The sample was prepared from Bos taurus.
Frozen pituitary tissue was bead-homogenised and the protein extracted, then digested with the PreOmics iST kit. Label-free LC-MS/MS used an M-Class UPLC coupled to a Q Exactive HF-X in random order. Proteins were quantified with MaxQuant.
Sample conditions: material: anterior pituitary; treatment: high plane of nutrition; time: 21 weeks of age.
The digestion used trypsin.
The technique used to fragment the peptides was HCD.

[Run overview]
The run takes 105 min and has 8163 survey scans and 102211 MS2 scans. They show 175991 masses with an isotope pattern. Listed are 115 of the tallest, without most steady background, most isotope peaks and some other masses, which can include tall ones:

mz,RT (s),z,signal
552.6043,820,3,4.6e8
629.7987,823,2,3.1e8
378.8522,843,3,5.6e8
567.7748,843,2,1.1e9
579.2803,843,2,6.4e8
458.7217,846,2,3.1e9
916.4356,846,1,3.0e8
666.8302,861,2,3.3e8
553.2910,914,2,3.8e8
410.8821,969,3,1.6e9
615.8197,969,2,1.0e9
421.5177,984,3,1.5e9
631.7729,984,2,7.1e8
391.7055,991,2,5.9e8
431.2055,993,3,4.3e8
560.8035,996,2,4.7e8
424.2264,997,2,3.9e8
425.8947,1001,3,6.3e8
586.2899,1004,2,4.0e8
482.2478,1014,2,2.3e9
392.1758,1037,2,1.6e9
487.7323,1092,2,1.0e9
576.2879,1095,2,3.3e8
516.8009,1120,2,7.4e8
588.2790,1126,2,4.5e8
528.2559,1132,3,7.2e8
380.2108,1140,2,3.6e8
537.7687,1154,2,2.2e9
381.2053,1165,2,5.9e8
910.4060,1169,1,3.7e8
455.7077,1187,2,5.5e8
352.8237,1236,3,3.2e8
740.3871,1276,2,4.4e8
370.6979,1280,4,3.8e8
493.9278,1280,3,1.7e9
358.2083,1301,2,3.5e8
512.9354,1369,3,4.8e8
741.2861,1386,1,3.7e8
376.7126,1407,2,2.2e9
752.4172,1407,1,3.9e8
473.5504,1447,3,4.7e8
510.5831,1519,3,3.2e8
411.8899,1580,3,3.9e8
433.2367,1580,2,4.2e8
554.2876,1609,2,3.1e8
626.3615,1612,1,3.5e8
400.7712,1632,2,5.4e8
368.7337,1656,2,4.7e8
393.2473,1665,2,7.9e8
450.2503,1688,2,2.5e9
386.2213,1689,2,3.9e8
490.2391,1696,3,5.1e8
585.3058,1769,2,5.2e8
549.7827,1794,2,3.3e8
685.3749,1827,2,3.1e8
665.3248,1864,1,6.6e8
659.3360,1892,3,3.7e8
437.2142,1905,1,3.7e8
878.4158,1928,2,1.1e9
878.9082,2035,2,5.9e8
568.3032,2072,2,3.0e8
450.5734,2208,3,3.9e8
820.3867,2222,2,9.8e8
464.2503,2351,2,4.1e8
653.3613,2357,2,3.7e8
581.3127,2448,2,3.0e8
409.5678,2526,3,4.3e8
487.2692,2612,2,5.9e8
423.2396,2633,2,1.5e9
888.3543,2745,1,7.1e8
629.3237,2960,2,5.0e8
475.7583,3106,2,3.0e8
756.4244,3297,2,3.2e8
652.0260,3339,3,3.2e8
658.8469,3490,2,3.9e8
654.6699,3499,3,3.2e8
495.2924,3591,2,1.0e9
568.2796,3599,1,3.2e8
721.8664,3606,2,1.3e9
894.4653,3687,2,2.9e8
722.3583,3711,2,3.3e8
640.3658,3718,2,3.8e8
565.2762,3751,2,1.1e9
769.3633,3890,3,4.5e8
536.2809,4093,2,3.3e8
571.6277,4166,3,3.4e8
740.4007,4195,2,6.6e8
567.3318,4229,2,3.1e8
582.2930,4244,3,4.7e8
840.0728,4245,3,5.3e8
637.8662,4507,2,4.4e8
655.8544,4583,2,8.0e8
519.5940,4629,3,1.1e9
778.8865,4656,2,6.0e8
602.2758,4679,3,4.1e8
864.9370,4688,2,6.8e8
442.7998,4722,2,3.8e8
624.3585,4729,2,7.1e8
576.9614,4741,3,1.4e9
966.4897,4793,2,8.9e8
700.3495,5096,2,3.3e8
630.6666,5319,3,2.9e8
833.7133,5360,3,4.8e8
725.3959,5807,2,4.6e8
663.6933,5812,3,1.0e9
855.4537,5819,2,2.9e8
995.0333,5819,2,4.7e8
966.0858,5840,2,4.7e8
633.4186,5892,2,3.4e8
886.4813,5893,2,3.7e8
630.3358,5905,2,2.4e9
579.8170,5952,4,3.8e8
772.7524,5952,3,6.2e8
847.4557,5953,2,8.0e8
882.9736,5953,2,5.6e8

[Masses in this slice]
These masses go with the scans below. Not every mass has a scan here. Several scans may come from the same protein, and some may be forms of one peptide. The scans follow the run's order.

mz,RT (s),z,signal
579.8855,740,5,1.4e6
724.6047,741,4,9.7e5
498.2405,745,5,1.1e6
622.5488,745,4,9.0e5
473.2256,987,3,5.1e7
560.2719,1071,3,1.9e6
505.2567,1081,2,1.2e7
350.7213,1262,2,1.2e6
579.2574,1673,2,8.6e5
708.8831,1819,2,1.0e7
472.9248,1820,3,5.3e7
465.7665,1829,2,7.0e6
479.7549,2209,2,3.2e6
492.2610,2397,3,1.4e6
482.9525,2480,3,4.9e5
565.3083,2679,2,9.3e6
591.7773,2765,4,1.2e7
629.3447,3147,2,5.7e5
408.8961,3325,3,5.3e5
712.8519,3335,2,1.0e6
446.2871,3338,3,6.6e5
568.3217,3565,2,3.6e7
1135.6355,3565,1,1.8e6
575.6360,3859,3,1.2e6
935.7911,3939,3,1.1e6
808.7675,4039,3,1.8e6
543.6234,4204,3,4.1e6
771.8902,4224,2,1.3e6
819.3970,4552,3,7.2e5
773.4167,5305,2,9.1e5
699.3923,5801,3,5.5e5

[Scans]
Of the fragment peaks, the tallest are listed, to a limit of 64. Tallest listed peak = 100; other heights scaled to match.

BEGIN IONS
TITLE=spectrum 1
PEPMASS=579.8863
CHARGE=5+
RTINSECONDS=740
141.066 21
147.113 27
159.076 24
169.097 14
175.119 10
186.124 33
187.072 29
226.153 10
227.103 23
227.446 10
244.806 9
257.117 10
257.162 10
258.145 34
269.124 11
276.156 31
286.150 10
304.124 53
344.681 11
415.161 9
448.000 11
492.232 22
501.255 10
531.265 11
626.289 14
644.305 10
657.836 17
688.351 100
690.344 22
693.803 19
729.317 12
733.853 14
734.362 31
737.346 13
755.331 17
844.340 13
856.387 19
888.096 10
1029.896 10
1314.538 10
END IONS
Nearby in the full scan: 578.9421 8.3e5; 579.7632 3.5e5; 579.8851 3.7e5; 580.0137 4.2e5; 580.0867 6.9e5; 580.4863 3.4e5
Interpreted peaks:
mz,ion
147.11,y1
276.16,y2
492.23,y4
688.35,y6
344.68,y6++
657.84,y12++
286.15,b2
626.29,b5
755.33,b6
856.39,b7
734.36,b12++
258.15,y2-H2O
269.12,b2-NH3
186.12,internal GK
227.10,internal PE
Leading candidate: ERPENETKPKEENPESQGKPVSEEK [90%]
Source protein: Transcription elongation factor A protein-like 4 (TCEAL4, A0AAA9TRF8)

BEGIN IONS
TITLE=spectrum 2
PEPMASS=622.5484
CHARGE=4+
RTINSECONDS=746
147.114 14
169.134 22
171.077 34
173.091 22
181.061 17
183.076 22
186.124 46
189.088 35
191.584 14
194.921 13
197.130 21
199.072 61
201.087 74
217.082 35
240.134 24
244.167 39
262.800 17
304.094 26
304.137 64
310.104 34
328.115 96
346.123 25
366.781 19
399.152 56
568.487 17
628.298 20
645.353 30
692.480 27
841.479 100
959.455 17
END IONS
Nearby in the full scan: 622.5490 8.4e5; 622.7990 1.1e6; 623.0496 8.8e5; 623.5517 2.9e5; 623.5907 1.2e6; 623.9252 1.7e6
Interpreted peaks:
mz,ion
147.11,y1
244.17,y2
645.35,y6
841.48,y8
217.08,b2
346.12,b3
199.07,b2-H2O
328.12,b3-H2O
399.15,b4-H2O
189.09,a2
169.13,internal PV-CO
173.09,internal EA-CO
183.08,internal EA-H2O
186.12,internal GK
197.13,internal PV
201.09,internal EA
628.30,internal PESEGK
Leading candidate: ESEAESEEKPESEGKPVSEGKPK [90%]
Source protein: Transcription elongation factor A protein-like 4 (TCEAL4, A0AAA9TRF8)

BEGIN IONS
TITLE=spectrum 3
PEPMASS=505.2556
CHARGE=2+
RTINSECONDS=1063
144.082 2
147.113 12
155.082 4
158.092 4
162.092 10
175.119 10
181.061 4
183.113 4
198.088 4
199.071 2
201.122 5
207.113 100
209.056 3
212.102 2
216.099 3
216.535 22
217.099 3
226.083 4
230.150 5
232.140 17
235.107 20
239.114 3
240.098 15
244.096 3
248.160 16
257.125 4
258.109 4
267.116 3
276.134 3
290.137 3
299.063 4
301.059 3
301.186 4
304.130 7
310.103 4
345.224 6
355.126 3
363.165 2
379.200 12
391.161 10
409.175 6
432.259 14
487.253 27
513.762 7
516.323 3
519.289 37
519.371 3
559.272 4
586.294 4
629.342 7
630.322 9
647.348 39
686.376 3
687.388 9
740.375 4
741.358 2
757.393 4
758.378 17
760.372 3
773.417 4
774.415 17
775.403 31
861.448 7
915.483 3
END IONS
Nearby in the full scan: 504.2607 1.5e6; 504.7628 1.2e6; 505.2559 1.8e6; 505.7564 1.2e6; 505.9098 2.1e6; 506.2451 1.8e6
Interpreted peaks:
mz,ion
175.12,y1
232.14,y2
345.22,y3
432.26,y4
519.29,y5
647.35,y6
775.40,y7
235.11,b2
363.17,b3
158.09,y1-NH3
629.34,y6-H2O
630.32,y6-NH3
757.39,y7-H2O
758.38,y7-NH3
379.20,y7-H2O++
217.10,b2-H2O
207.11,a2
183.11,internal SL-H2O
198.09,internal QS-H2O
201.12,internal SL
216.10,internal QS
257.13,internal QQ
276.13,internal FQ
Leading candidate: SFQQSSLGR [99%]
Source protein: Matrin 3 (MATR3, A0AAA9TE63)

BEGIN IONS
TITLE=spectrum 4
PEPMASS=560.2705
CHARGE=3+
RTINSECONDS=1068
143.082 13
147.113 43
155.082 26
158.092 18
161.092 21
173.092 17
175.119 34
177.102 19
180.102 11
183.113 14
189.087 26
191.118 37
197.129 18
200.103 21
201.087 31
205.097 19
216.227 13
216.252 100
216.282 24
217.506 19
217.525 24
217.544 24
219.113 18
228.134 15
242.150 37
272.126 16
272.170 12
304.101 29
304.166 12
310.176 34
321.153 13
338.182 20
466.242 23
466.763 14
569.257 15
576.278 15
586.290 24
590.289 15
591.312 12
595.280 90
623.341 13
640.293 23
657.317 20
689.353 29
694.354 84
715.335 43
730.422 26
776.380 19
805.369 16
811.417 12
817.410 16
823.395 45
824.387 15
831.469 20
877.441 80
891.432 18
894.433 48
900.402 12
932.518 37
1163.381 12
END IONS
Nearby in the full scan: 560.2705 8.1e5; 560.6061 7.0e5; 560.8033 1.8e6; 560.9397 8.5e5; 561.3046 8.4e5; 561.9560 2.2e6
Interpreted peaks:
mz,ion
175.12,y1
338.18,y2
466.24,y3
595.28,y4
694.35,y5
823.40,y6
894.43,y7
200.10,b2
586.29,b5
657.32,b6
158.09,y1-NH3
321.15,y2-NH3
569.26,b5-NH3
640.29,b6-NH3
Leading candidate: QAKEEAQAEVEQYR [99%]
Source protein: V-type proton ATPase subunit G 1 (ATP6V1G1, P79251)

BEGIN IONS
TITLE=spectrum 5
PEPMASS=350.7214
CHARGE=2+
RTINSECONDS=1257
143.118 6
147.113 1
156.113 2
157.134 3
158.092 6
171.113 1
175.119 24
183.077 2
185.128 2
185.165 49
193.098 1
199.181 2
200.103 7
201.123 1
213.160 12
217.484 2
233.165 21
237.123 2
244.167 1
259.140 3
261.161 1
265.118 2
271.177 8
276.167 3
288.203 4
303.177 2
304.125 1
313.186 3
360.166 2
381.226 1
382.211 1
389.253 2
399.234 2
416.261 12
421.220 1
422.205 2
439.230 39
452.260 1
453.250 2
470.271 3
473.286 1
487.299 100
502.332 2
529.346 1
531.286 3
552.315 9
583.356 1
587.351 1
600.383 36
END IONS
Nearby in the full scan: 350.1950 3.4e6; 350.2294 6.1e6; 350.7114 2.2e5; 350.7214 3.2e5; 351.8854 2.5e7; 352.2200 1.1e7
Interpreted peaks: none
Leading candidate: unknown

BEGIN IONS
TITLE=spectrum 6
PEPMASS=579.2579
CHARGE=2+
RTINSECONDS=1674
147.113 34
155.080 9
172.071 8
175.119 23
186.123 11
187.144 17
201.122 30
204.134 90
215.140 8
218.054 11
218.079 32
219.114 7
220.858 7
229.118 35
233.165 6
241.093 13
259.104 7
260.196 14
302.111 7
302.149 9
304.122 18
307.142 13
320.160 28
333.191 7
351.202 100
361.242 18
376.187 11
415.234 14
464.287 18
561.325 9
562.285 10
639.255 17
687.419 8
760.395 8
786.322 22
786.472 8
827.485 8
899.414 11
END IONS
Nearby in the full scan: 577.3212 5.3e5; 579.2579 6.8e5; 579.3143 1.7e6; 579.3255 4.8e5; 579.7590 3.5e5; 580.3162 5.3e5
Interpreted peaks:
mz,ion
147.11,y1
307.14,y2
639.26,y5
786.32,y6
899.41,y7
172.07,b2
259.10,b3
241.09,b3-H2O
Leading candidate: NGSLFC[Carbamidomethyl]TAC[Carbamidomethyl]K [99%]
Source protein: Coronin (CORO1B, H7BWW0)

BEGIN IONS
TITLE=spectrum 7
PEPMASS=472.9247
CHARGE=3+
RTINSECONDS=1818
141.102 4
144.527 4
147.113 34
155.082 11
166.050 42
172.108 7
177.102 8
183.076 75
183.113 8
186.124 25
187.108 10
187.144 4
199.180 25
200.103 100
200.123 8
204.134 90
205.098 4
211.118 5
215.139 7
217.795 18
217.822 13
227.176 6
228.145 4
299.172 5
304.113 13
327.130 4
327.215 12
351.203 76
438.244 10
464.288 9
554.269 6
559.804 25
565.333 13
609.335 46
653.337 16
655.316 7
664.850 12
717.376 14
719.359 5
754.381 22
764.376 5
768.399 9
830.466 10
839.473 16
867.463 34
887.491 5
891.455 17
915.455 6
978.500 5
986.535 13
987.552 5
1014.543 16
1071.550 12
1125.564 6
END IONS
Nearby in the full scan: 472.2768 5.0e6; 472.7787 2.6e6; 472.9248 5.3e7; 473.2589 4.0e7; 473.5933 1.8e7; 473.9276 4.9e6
Interpreted peaks:
mz,ion
147.11,y1
204.13,y2
351.20,y3
464.29,y4
565.33,y5
891.46,y9
559.80,y11++
609.34,y12++
200.10,b2
299.17,b3
186.12,y2-H2O
187.11,y2-NH3
664.85,y13-NH3++
183.08,b2-NH3
172.11,a2
155.08,internal PG
177.10,internal FG-CO
187.14,internal TI-CO
205.10,internal FG
215.14,internal TI
228.15,internal AR
327.13,internal PGGD
327.22,internal VAR
Leading candidate: AQVARPGGDTIFGK [99%]
Source protein: Adenosine 5'-monophosphoramidase HINT1 (HINT1, P62958)

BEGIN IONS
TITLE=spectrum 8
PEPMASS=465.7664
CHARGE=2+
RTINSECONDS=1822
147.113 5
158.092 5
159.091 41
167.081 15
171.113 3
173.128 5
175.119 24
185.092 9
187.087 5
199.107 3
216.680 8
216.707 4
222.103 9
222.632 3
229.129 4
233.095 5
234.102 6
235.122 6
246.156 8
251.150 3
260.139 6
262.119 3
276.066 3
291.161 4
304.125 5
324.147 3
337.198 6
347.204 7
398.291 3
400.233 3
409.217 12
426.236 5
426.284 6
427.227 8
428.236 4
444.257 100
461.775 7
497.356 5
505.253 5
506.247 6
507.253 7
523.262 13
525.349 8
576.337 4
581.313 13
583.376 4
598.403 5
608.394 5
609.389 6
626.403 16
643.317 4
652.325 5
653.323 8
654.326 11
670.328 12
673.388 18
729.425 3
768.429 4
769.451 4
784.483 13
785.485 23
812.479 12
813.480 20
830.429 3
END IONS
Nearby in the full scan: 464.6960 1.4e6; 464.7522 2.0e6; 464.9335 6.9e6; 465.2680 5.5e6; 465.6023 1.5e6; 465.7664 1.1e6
Interpreted peaks:
mz,ion
147.11,y1
576.34,y6
673.39,y7
337.20,y7++
171.11,b2
Leading candidate: GISPSSLAAK [60%]; none of these [40%]
Source protein: TLH29 protein-like (ISG12(B), F6PSM6), if the peptide is right

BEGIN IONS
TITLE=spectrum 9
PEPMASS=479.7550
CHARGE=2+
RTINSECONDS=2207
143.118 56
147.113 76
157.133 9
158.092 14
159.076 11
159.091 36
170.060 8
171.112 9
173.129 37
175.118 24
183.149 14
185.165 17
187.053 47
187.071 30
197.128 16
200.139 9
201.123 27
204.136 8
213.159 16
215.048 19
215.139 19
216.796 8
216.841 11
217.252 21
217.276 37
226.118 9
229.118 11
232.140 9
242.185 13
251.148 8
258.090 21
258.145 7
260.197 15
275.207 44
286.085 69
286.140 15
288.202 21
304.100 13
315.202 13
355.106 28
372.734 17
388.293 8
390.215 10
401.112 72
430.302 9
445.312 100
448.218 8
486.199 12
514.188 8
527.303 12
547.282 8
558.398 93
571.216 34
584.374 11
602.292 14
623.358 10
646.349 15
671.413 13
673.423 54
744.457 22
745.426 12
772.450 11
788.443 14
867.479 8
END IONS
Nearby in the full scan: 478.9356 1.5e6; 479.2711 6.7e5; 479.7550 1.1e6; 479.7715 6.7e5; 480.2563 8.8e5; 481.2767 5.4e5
Interpreted peaks:
mz,ion
147.11,y1
275.21,y2
388.29,y3
445.31,y4
558.40,y5
673.42,y6
744.46,y7
372.73,y7++
215.05,b2
286.09,b3
401.11,b4
571.22,b6
187.05,a2
258.09,a3
143.12,internal LG-CO
159.08,internal AD-CO
171.11,internal LG
187.07,internal AD
201.12,internal DL-CO
229.12,internal DL
242.19,internal LK
286.14,internal DLG
Leading candidate: C[Pyro-carbamidomethyl]AADLGLKK [75%]; none of these [25%]
Source protein: Adenosine 5'-monophosphoramidase HINT1 (HINT1, P62958), if the peptide is right

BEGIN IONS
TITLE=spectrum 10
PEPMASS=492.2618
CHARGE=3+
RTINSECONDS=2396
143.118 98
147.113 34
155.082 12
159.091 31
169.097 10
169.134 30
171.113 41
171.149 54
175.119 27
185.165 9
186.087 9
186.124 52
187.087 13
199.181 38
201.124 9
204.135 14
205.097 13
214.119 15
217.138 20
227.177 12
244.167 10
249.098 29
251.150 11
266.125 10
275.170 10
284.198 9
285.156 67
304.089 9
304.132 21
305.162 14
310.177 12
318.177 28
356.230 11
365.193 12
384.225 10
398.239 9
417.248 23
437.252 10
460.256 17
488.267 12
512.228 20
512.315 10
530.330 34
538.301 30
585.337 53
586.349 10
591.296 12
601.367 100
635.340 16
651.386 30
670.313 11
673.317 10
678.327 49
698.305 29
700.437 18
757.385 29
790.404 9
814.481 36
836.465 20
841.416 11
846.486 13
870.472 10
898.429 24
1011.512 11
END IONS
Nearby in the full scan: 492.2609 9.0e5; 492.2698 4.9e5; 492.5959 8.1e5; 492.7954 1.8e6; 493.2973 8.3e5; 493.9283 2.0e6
Interpreted peaks:
mz,ion
147.11,y1
310.18,y2
673.32,y5
841.42,y7
898.43,y8
1011.51,y9
171.15,a2
Leading candidate: VVQHLGPATDFYK [90%]
Source protein: SEC24 homolog B, COPII coat complex component (SEC24B, E1BPR4)
Apparently also in the isolation window: GINVALVNGK [z=2] - b2 171.11, y2 204.14, b3 285.16, y3 318.18, b4 384.23, y4 417.25, y5 530.33, y6 601.37, y7 700.44, y8 814.48

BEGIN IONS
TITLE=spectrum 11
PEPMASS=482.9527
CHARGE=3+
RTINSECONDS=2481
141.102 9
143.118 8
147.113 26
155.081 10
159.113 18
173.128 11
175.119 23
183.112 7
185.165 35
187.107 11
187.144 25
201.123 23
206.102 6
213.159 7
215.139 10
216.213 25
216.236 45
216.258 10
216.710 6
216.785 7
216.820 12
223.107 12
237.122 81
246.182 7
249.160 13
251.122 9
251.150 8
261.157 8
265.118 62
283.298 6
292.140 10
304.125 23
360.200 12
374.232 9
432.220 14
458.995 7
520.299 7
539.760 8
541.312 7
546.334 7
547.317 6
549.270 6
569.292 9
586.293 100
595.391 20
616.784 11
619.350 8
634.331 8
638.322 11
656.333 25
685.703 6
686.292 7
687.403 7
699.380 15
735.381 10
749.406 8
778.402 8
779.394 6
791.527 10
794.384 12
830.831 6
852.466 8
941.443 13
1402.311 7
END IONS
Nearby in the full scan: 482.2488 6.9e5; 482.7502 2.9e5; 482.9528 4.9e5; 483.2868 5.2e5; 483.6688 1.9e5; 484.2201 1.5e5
Interpreted peaks:
mz,ion
147.11,y1
246.18,y2
173.13,y3++
595.39,y5
791.53,y7
656.33,b6
852.47,b8
638.32,b6-H2O
735.38,b7-H2O
Leading candidate: DSRPLSPVLHVVK [90%]
Source protein: SEC24 homolog B, COPII coat complex component (SEC24B, E1BPR4)

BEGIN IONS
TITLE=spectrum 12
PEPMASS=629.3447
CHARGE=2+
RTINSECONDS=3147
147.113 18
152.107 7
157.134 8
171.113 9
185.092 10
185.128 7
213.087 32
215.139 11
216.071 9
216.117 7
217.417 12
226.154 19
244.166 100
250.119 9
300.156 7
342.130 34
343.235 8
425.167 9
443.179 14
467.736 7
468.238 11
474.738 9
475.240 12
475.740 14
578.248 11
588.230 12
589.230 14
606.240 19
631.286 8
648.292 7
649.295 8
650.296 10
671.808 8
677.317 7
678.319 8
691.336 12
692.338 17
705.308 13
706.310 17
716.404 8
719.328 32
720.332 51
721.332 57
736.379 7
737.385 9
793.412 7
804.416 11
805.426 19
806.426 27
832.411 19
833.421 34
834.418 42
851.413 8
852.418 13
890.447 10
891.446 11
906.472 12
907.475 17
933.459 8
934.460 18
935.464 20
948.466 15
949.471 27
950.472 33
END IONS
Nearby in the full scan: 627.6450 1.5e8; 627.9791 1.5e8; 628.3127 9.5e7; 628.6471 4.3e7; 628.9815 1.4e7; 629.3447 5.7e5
Interpreted peaks: none
Leading candidate: unknown

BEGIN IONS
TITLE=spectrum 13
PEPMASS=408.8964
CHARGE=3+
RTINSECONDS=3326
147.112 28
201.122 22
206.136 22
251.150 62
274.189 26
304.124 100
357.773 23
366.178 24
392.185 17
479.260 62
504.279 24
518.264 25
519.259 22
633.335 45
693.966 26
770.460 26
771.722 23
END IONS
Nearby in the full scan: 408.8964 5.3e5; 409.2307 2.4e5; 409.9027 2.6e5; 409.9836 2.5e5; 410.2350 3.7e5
Interpreted peaks:
mz,ion
147.11,y1
633.34,y5
251.15,b2
479.26,b4
519.26,y4-NH3
366.18,internal HLD
Leading candidate: IHLDLPQNFK [90%]
Source protein: E3 ubiquitin-protein ligase RNF14 (RNF14, A0A3Q1LRV8)

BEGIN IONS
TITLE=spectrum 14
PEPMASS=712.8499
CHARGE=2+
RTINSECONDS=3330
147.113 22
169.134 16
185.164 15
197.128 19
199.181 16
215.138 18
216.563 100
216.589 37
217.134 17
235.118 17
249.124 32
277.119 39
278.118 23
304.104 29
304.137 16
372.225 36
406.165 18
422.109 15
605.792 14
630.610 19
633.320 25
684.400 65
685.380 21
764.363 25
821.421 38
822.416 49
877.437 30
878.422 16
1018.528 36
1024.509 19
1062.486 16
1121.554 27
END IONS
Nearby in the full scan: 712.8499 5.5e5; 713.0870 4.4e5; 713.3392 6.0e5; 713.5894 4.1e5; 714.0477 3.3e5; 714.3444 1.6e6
Interpreted peaks:
mz,ion
147.11,y1
633.32,y6
764.36,y7
877.44,y8
1024.51,y9
1121.55,y10
Leading candidate: TSNPFLMAAQESK picked at isotope +1 [99%]
Source protein: Reticulon (RTN4, F1N405)

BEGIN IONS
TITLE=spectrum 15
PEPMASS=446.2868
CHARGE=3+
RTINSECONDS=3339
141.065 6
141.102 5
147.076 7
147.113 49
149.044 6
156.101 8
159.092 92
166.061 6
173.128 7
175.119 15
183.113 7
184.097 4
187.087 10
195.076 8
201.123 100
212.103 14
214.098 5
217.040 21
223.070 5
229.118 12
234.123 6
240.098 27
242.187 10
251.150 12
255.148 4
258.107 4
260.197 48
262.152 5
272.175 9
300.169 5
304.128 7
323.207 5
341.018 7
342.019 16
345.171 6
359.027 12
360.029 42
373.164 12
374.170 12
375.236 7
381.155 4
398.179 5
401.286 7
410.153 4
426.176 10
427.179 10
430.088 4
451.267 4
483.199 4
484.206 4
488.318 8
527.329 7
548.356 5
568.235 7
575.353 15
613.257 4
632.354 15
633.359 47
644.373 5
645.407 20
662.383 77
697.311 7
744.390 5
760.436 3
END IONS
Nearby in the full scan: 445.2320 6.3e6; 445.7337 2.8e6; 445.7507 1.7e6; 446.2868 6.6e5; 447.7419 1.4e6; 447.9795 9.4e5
Interpreted peaks:
mz,ion
175.12,y1
401.29,y3
548.36,y4
645.41,y5
323.21,y5++
251.15,b2
451.27,b4
Leading candidate: LHTVLKPFLLR [90%]
Source protein: SWI/SNF related, matrix associated, actin dependent regulator of chromatin, subfamily a, member 1 (SMARCA1, A0AAA9T5D6)

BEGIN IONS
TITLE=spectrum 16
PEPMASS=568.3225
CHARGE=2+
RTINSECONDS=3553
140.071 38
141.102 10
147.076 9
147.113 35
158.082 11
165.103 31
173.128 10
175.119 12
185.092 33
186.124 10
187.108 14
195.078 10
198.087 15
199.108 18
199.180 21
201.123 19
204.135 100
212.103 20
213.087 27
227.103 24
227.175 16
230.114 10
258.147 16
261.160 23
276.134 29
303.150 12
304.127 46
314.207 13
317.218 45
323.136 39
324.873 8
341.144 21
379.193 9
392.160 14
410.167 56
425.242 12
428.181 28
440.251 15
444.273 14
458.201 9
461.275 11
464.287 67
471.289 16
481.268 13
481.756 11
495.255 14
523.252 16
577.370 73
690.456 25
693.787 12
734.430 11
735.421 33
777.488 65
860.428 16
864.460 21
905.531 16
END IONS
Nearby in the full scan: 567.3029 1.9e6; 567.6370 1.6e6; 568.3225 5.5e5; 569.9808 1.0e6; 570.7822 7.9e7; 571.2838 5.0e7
Interpreted peaks:
mz,ion
147.11,y1
204.14,y2
317.22,y3
464.29,y4
577.37,y5
690.46,y6
777.49,y7
186.12,y2-H2O
187.11,y2-NH3
444.27,y8-H2O++
213.09,b2-H2O
341.14,b3-H2O
428.18,b4-H2O
314.21,internal SII
461.28,internal SIIF
Leading candidate: ETQSIIFLGK [99%]
Source protein: Endopin 2B (Q5J801)

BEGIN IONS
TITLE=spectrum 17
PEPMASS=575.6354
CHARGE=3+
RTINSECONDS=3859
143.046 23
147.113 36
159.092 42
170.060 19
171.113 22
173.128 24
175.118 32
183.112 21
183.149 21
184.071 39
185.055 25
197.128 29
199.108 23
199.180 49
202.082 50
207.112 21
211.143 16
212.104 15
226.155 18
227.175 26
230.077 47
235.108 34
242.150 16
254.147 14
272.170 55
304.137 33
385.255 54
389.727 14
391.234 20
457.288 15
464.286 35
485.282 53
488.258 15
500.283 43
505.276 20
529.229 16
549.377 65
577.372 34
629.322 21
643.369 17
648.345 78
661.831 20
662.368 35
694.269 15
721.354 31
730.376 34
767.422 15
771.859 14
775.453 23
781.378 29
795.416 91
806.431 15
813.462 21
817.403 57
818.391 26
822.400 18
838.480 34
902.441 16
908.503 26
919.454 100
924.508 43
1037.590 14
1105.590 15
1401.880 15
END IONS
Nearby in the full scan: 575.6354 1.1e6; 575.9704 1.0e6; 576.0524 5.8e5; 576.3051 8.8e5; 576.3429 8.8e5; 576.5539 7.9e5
Interpreted peaks:
mz,ion
175.12,y1
272.17,y2
385.26,y3
500.28,y4
629.32,y5
730.38,y6
817.40,y7
485.28,b4
648.35,b5
795.42,b6
908.50,b7
661.83,b11-H2O++
457.29,a4
767.42,a6
Leading candidate: RSQIYFLSTEDLPR [99%]
Source protein: A-type potassium channel modulatory protein DPP6 (DPP6, P42659)

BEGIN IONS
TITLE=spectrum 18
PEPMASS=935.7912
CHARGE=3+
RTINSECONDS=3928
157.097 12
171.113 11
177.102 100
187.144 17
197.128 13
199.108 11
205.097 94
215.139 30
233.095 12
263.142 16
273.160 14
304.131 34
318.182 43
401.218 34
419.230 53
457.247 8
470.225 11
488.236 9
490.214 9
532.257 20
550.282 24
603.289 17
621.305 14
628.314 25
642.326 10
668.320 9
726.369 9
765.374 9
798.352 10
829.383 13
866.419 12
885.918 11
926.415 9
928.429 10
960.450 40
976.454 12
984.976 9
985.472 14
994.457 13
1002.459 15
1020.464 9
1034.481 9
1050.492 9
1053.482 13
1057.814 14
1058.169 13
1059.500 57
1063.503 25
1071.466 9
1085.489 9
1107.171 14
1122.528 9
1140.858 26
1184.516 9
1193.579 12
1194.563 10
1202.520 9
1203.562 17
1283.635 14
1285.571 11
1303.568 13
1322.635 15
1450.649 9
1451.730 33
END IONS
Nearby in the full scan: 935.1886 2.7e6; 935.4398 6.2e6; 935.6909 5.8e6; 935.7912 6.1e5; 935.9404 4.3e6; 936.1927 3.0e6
Interpreted peaks:
mz,ion
550.28,y11++
1283.64,y13
642.33,y13++
1451.73,y15
726.37,y15++
994.46,b9
157.10,y3-H2O++
985.47,y10-NH3
976.45,b9-H2O
Leading candidate: QPSWDPSPVSSSVPAPSPPSITADSPSK [60%]; none of these [40%]
Source protein: Reticulon (RTN4, F1N405), if the peptide is right

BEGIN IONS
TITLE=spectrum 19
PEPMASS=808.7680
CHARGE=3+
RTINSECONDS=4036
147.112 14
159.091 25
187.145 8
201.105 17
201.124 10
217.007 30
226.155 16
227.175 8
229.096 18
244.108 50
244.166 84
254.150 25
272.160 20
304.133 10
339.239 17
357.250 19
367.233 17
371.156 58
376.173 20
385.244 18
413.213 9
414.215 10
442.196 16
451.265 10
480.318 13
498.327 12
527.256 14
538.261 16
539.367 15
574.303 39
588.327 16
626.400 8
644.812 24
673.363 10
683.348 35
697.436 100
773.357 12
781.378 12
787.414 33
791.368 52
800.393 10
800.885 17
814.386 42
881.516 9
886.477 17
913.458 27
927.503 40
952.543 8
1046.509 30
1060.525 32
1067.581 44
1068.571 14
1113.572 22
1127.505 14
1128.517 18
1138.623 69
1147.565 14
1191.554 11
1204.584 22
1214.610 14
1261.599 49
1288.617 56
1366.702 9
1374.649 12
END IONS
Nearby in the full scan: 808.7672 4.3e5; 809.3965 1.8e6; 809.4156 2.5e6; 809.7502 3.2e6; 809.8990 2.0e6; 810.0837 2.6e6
Interpreted peaks:
mz,ion
451.27,y3
588.33,y4
927.50,y7
1113.57,y9
1214.61,y10
272.16,b3
385.24,b4
498.33,b5
254.15,b3-H2O
367.23,b4-H2O
480.32,b5-H2O
1060.53,b19-NH3++
244.17,a3
Leading candidate: IGTILIQTNQQTGEPELHYLR [90%]
Source protein: Uridine-cytidine kinase (UCKL1, A0AAA9RXF8)
Apparently also in the isolation window: WGLGGTC[Carbamidomethyl]VNVGC[Carbamidomethyl]IPK [z=2] - y1 147.11, b2 244.11, y3 357.25, b4 414.22, y5 574.30, y7 787.41, y8 886.48, y9 1046.51, y10 1147.57, y11 1204.58, y12 1261.60

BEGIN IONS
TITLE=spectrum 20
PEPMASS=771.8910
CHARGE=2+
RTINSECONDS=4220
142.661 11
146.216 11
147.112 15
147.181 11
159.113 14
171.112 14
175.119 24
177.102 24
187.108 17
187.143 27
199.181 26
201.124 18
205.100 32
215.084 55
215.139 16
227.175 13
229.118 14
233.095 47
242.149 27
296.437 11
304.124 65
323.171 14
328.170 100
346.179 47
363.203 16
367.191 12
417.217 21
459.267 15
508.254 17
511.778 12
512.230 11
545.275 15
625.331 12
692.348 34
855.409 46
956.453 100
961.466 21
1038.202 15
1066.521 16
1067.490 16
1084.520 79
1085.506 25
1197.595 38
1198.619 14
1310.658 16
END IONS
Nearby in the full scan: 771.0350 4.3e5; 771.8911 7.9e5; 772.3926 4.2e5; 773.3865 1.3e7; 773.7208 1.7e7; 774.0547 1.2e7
Interpreted peaks:
mz,ion
175.12,y1
417.22,y3
545.28,y4
692.35,y5
855.41,y6
956.45,y7
1084.52,y8
1197.60,y9
233.10,b2
346.18,b3
459.27,b4
1066.52,y8-H2O
1067.49,y8-NH3
215.08,b2-H2O
328.17,b3-H2O
205.10,a2
187.14,internal TI-CO
199.18,internal IL-CO
215.14,internal TI
227.18,internal IL
242.15,internal LQ
Leading candidate: MTILQTYFQQNR [99%]
Source protein: V-type proton ATPase subunit G 1 (ATP6V1G1, P79251)

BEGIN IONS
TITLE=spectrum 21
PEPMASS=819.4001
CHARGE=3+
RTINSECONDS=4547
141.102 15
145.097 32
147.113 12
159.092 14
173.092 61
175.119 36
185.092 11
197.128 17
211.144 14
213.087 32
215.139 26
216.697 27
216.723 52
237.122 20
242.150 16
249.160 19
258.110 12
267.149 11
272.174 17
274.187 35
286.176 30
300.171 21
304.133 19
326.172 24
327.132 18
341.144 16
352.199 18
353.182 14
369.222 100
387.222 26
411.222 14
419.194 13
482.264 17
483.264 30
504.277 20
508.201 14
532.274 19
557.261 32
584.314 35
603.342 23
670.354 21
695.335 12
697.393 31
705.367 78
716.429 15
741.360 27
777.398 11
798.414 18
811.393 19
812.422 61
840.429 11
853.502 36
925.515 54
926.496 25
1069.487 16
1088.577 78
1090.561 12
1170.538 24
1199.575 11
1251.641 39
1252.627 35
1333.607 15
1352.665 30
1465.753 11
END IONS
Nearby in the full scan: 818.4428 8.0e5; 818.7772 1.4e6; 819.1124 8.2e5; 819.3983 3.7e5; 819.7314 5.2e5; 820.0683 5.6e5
Interpreted peaks:
mz,ion
147.11,y1
411.22,y3
482.26,y4
741.36,y6
840.43,y7
1069.49,y9
1170.54,y10
1333.61,y11
300.17,b2
670.35,b5
798.41,b6
272.17,a2
159.09,imm W
Leading candidate: IWEQIQPDLYTNDVC[Carbamidomethyl]VATYK [99%]
Source protein: Aminoacyl tRNA synthetase complex interacting multifunctional protein 1 (AIMP1, Q3ZBX5)
Apparently also in the isolation window: TALTYYLDITNPPR [z=2] - b2 173.09, y1 175.12, b3 286.18, y3 369.22, b4 387.22, y4 483.26, y5 584.31, y7 812.42, y8 925.52, y9 1088.58, y10 1251.64

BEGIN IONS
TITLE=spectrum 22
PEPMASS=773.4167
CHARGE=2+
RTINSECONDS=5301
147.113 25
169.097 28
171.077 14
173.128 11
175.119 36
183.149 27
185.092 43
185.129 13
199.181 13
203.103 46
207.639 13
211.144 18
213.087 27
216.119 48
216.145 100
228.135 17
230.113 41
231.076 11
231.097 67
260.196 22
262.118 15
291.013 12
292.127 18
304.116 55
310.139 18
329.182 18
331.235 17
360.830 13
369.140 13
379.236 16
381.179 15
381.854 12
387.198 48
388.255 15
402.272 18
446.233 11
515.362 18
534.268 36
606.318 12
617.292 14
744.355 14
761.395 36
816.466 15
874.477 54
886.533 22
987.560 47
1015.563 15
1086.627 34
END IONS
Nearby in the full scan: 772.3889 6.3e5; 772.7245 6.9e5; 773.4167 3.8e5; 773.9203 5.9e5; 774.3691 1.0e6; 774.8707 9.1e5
Interpreted peaks:
mz,ion
175.12,y1
387.20,y3
534.27,y4
761.40,y6
874.48,y7
987.56,y8
1086.63,y9
231.10,b2
213.09,b2-H2O
203.10,a2
329.18,internal TQV
Leading candidate: TETQVLLNLFPDR [99%]
Source protein: N6-Methyl-AMP deaminase (MAPDA, Q0VC13)

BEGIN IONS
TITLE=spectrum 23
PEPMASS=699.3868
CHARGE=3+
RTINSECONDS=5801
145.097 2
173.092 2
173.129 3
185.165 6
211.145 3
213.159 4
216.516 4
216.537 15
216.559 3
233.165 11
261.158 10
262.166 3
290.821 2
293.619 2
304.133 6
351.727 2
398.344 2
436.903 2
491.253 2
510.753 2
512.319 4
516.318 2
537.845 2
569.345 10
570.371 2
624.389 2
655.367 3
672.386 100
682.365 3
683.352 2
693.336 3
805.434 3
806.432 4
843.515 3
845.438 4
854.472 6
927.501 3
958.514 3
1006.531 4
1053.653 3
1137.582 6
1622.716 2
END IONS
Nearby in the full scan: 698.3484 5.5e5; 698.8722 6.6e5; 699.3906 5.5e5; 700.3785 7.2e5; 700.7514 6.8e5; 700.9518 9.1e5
Interpreted peaks:
mz,ion
261.16,y2
516.32,y5
845.44,y8
958.51,y9
213.16,b2
570.37,b5
927.50,b8
1006.53,b9-H2O
185.17,a2
Leading candidate: IVMLINENPLLAEEAALNK picked at isotope +1 [90%]
Source protein: Ankyrin repeat and MYND domain-containing protein 2 (ANKMY2, Q0VCS9)

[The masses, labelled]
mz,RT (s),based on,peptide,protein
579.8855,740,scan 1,ERPENETKPKEENPESQGKPVSEEK,TCEAL4
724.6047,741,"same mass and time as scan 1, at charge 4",ERPENETKPKEENPESQGKPVSEEK,TCEAL4
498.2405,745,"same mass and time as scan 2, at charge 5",ESEAESEEKPESEGKPVSEGKPK,TCEAL4
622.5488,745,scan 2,ESEAESEEKPESEGKPVSEGKPK,TCEAL4
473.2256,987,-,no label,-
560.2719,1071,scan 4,QAKEEAQAEVEQYR,ATP6V1G1
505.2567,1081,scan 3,SFQQSSLGR,MATR3
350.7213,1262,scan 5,no label,-
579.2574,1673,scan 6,NGSLFC[Carbamidomethyl]TAC[Carbamidomethyl]K,CORO1B
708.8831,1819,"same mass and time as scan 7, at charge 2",AQVARPGGDTIFGK,HINT1
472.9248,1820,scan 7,AQVARPGGDTIFGK,HINT1
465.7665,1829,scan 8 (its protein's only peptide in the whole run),GISPSSLAAK (uncertain),"ISG12(B), if the peptide is right (rests on one peptide)"
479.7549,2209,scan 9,C[Pyro-carbamidomethyl]AADLGLKK (uncertain),"HINT1, if the peptide is right"
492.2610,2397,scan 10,VVQHLGPATDFYK,SEC24B
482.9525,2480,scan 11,DSRPLSPVLHVVK,SEC24B
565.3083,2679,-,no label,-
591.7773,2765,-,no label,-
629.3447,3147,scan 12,no label,-
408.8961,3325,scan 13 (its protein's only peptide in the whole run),IHLDLPQNFK,RNF14 (rests on one peptide)
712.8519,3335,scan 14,TSNPFLMAAQESK picked at isotope +1,RTN4
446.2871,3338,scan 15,LHTVLKPFLLR,SMARCA1
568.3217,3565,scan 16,ETQSIIFLGK,Endopin 2B (Q5J801)
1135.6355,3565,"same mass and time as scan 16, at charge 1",ETQSIIFLGK,Endopin 2B (Q5J801)
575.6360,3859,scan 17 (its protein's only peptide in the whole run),RSQIYFLSTEDLPR,DPP6 (rests on one peptide)
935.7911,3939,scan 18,QPSWDPSPVSSSVPAPSPPSITADSPSK (uncertain),"RTN4, if the peptide is right"
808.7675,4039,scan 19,IGTILIQTNQQTGEPELHYLR,UCKL1
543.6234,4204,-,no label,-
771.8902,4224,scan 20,MTILQTYFQQNR,ATP6V1G1
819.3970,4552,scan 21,IWEQIQPDLYTNDVC[Carbamidomethyl]VATYK,AIMP1
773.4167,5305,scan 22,TETQVLLNLFPDR,MAPDA
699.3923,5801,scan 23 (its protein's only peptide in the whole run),IVMLINENPLLAEEAALNK picked at isotope +1,ANKMY2 (rests on one peptide)

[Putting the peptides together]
- Scans 1 and 2: 2 peptides of Transcription elongation factor A protein-like 4 (TCEAL4, A0AAA9TRF8). These scans cover residues 160-184 and 187-209 of its 325 residues.
- Scans 4 and 20: 2 peptides of V-type proton ATPase subunit G 1 (ATP6V1G1, P79251). These scans cover residues 35-48 and 81-92 of its 118 residues.
- Scans 10 and 11: 2 peptides of SEC24 homolog B, COPII coat complex component (SEC24B, E1BPR4). These scans cover residues 1029-1041 and 1411-1423 of its 1460 residues.